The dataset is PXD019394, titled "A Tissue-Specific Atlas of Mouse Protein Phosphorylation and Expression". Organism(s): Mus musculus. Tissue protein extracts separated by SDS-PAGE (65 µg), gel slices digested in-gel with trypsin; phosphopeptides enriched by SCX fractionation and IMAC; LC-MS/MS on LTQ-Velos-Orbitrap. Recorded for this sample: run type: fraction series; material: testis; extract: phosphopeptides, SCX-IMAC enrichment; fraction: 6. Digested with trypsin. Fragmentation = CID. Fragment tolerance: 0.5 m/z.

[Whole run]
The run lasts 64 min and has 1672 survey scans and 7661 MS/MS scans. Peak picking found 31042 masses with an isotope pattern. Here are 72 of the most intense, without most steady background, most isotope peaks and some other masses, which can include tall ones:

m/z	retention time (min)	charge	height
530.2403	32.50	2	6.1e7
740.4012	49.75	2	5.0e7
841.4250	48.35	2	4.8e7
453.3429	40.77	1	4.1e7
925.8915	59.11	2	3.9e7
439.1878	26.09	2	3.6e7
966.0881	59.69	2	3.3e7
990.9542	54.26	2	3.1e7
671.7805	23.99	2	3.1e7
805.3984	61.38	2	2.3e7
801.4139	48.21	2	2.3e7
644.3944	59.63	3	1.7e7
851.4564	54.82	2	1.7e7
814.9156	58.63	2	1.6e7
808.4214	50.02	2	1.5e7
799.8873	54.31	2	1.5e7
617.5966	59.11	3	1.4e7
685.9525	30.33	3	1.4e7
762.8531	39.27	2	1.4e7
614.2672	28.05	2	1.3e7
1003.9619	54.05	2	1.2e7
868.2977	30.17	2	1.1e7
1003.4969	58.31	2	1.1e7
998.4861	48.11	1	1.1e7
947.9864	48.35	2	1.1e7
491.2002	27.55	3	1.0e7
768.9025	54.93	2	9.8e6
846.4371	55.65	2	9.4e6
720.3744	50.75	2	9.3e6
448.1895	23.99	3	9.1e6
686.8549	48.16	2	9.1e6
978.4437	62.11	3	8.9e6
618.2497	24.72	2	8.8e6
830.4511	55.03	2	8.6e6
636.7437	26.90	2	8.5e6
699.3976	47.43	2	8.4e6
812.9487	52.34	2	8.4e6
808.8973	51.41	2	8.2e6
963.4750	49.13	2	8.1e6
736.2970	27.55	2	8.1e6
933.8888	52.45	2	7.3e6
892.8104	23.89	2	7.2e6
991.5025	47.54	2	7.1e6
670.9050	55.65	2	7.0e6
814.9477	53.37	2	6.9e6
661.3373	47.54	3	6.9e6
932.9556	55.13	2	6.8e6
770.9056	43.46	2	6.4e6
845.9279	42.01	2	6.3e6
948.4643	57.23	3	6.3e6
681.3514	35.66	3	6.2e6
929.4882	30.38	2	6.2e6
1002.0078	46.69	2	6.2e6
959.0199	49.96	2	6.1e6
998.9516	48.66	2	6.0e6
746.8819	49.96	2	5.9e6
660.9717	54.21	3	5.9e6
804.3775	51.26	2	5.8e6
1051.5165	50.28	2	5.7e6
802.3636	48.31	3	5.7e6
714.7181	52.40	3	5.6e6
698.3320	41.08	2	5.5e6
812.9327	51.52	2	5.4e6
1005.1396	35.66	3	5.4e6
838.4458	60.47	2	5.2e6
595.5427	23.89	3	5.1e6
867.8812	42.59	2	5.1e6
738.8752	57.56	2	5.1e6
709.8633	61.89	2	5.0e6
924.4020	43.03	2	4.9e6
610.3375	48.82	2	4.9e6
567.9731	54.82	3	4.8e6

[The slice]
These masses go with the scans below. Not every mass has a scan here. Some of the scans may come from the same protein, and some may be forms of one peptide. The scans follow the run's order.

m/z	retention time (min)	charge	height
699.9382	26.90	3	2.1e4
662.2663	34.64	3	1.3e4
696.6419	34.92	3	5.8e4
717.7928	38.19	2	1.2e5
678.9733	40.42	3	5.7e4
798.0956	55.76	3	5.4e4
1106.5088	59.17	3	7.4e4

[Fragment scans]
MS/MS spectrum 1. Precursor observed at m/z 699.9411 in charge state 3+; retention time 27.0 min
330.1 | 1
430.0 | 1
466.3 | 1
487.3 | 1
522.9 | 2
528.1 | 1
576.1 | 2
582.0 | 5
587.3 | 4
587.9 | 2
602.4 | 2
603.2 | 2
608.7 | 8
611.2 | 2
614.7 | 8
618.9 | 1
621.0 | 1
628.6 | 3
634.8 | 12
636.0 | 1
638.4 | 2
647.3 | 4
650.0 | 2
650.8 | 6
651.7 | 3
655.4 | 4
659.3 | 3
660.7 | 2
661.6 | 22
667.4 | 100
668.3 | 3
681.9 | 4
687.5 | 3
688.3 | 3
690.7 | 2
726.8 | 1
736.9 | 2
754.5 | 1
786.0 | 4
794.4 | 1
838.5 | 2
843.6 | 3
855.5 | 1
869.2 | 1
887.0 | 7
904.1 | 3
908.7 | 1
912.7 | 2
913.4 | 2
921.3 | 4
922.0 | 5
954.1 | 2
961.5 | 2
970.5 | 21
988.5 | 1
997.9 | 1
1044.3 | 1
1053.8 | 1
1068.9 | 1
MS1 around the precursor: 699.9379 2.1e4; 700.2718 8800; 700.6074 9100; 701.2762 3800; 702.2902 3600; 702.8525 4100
Explained peaks: 587.3 y10 2+ | 786.0 y13 2+ +T(ph)SE | 843.6 y14 2+ +D | 887.0 y15 2+ +S | 970.5 y16 2+ +S(ph) | 736.9 y13-H3PO4 2+ | 921.3 y16-H3PO4 2+ | 667.4 parent-H3PO4 3+
Putative peptide: SAS(ph)SDT(ph)SEELNSQDSPKR (0.45); else SAS(ph)SDTS(ph)EELNSQDSPKR (0.35); else SASS(ph)DT(ph)SEELNSQDSPKR (0.05)
The site of the modification is ambiguous.
From: Na(+)/H(+) exchange regulatory cofactor NHE-RF1 (Nherf1, P70441)

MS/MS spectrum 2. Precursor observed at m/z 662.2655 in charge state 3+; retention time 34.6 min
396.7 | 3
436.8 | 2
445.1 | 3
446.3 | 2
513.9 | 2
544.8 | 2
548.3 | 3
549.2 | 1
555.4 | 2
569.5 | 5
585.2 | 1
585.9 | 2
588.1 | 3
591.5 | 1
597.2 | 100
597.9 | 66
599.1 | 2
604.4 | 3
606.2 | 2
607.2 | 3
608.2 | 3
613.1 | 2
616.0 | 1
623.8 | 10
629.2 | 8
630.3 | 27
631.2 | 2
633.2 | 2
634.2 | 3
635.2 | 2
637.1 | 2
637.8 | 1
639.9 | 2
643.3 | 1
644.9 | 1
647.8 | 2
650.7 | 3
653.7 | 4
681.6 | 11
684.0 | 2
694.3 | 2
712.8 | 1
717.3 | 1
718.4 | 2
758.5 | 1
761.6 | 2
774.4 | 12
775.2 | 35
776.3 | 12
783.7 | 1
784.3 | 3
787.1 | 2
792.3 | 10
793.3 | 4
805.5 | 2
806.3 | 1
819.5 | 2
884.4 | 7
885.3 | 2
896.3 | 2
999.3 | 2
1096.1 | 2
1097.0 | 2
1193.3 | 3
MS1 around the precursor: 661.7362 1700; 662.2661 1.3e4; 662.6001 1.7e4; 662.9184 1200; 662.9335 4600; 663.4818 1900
Explained peaks: 1193.3 y10 | 597.2 y10 2+ | 681.6 y12 2+ +PA | 792.3 b7 | 548.3 y10-H3PO4 2+ | 623.8 y11-H2O 2+ | 606.2 b5-H2O | 607.2 b5-NH3 | 774.4 b7-H2O | 775.2 b7-NH3 | 585.9 b11-H3PO4 2+ | 634.2 b12-H3PO4 2+ | 776.3 b7-NH3 iso1 | 793.3 b7 iso1
Putative peptide: QRS(ph)GDPAPPDS(ph)PSWEAK (0.95)
From: Splicing factor, arginine/serine-rich 19 (Scaf1, Q5U4C3)

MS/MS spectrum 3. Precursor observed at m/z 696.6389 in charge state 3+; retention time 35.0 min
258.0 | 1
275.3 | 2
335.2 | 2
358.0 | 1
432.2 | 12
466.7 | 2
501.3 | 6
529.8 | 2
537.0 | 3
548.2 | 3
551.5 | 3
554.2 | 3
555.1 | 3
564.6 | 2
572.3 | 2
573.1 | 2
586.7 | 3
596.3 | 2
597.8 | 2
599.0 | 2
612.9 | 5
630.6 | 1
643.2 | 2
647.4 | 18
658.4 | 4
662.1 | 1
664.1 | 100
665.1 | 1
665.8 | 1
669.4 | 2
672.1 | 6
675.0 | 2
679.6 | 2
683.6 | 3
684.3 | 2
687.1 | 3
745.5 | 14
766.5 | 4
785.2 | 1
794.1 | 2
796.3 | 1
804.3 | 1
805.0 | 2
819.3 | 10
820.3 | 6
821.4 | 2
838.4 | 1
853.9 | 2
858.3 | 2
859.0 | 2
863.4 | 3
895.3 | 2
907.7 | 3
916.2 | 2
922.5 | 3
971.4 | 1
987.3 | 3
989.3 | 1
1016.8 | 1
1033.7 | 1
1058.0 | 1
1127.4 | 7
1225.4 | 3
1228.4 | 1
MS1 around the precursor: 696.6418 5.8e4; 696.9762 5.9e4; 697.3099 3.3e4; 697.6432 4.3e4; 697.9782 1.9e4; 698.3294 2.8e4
Explained peaks: 501.3 y4 | 572.3 y5 +A | 669.4 y6 +P | 766.5 y7 +P | 863.4 y8 +P | 432.2 y8 2+ | 895.3 b8 | 1225.4 b10 +YS(ph) | 554.2 y5-H2O | 548.2 y10-H3PO4 2+ | 1127.4 b10-H3PO4 | 564.6 b10-H3PO4 2+ | 612.9 b11-H3PO4 2+ | 745.5 b14-H3PO4 2+ | 664.1 parent-H3PO4 3+
Putative peptide: PFHPTDEAYS(ph)PPPAPEQK (0.99)
From: Splicing factor, arginine/serine-rich 19 (Scaf1, Q5U4C3)

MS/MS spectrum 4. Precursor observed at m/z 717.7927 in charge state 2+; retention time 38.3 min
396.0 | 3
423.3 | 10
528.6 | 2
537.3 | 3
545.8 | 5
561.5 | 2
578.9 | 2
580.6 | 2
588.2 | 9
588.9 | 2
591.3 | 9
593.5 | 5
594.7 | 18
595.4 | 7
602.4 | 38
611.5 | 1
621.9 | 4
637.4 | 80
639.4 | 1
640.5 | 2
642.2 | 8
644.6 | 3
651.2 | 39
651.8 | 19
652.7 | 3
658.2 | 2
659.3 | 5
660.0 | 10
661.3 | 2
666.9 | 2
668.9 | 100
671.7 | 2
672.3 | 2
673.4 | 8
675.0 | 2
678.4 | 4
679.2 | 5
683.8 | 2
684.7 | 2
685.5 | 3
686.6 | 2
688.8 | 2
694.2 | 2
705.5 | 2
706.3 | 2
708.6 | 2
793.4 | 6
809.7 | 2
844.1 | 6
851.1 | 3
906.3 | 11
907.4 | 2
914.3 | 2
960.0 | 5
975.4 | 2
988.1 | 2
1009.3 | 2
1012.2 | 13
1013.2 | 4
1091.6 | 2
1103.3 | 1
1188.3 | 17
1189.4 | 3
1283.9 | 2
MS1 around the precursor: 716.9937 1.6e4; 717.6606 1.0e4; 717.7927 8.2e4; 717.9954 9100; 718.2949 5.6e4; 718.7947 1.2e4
Explained peaks: 642.2 y5 | 844.1 y7 +SD | 1012.2 y9 +PA | 423.3 b4 | 591.3 b6 +PA | 678.4 b7 +S | 793.4 b8 +D | 906.3 b9 +L | 1188.3 b11 +S(ph)D | 594.7 b11 2+ | 651.2 b12 2+ +I | 659.3 y6-H3PO4 | 914.3 y9-H3PO4 | 660.0 b7-H2O | 975.4 b10-H3PO4 | 545.8 b11-H3PO4 2+ | 602.4 b12-H3PO4 2+ | 668.9 parent-H3PO4 2+ | 907.4 b9 iso1 | 1013.2 y9 iso1 | 1189.4 b11 iso1
Putative peptide: VHGEPASDLS(ph)DID (0.99)
From: Bromodomain-containing protein 1 (Brd1, G5E8P1)

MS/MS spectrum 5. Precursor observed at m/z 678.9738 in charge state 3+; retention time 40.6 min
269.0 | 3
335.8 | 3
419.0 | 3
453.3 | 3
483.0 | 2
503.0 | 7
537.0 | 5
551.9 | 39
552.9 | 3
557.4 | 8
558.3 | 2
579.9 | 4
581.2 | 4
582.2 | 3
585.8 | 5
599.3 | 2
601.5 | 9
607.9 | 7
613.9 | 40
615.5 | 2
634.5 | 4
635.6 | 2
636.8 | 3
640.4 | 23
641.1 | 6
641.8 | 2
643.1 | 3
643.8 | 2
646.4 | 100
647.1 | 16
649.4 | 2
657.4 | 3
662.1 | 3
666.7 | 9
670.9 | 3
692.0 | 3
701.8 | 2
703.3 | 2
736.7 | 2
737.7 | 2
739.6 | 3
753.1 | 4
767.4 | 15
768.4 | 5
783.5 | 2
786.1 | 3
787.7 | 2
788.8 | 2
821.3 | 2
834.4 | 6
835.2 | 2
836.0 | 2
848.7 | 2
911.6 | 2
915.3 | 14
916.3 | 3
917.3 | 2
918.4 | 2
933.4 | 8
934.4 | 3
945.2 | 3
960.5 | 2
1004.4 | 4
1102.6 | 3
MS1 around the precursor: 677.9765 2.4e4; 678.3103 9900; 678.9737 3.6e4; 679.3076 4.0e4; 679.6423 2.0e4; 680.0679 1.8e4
Explained peaks: 557.4 y5 | 767.4 y7 +PL | 1102.6 y10 +PAS(ph) | 551.9 y10 2+ | 601.5 y11 2+ +V | 918.4 y16 2+ | 834.4 b7 | 933.4 b8 +V | 786.1 y15-H3PO4 2+ | 915.3 b8-H2O | 585.8 b11-H3PO4 2+ | 634.5 b12-H3PO4 2+ | 739.6 b14-H3PO4 2+ | 646.4 parent-H3PO4 3+ | 558.3 y5 iso1 | 768.4 y7 iso1 | 916.3 b8-H2O iso1
Putative peptide: KAS(ph)S(ph)TAKVPAS(ph)PLPGLDR (0.60); else KAS(ph)ST(ph)AKVPAS(ph)PLPGLDR (0.30); else KASS(ph)T(ph)AKVPAS(ph)PLPGLDR (0.05)
The site of the modification is ambiguous.
From: Serine/threonine-protein kinase MARK2 (Mark2, Q05512)

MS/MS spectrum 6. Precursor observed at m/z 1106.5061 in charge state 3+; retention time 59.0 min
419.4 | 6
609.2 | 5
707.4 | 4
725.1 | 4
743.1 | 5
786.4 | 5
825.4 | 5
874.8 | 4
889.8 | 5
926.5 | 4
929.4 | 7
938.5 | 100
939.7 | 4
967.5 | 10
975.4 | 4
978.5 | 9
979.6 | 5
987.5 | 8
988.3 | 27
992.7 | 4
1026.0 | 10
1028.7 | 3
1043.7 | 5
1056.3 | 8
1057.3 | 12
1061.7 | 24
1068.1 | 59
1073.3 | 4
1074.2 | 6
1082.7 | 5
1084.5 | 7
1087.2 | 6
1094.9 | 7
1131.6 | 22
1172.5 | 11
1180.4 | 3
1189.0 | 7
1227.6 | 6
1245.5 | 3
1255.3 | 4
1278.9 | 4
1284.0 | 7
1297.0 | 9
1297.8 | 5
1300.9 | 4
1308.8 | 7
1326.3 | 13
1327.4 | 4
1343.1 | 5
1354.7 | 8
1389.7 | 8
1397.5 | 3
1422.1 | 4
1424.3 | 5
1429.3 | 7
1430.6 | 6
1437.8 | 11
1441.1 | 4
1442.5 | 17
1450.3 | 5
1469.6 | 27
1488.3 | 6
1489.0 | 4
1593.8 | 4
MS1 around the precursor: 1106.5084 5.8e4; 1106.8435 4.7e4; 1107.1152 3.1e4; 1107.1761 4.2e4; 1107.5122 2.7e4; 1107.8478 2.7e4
Explained peaks: 825.4 y14 2+ | 938.5 y16 2+ +PE | 988.3 y17 2+ +V | 1131.6 y20 2+ +ASE | 1297.0 y23 2+ +SED | 1354.7 y24 2+ +D | 1437.8 y25 2+ +S(ph) | 1026.0 y27 3+ +VT | 1056.3 b9 | 1442.5 b13 | 1450.3 b25 2+ | 1245.5 b12-H3PO4 | 1469.6 b26-H2O 2+
Putative peptide: LEVTS(ph)DSEDASEVPEWLREGEYVVVGTNK (0.50); else LEVT(ph)SDSEDASEVPEWLREGEYVVVGTNK (0.40)
The site of the modification is ambiguous.
From: Kinesin family member 13B (Kif13b, A0A286YCV9)

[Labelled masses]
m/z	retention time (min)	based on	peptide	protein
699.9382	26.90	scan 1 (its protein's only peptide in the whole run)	SAS(ph)SDT(ph)SEELNSQDSPKR (site uncertain)	Nherf1 (rests on one peptide)
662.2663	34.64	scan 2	QRS(ph)GDPAPPDS(ph)PSWEAK	Scaf1
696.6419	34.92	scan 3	PFHPTDEAYS(ph)PPPAPEQK	Scaf1
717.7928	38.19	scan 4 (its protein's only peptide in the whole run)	VHGEPASDLS(ph)DID	Brd1 (rests on one peptide)
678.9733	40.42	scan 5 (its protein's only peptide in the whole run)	KAS(ph)S(ph)TAKVPAS(ph)PLPGLDR (site uncertain)	Mark2 (rests on one peptide)
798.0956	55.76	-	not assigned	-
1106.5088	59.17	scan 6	LEVTS(ph)DSEDASEVPEWLREGEYVVVGTNK (site uncertain)	Kif13b

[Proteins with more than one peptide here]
- Scans 2 and 3: 2 peptides of Splicing factor, arginine/serine-rich 19 (Scaf1, Q5U4C3). These scans cover residues 231-248 and 508-524 of its 1256 residues.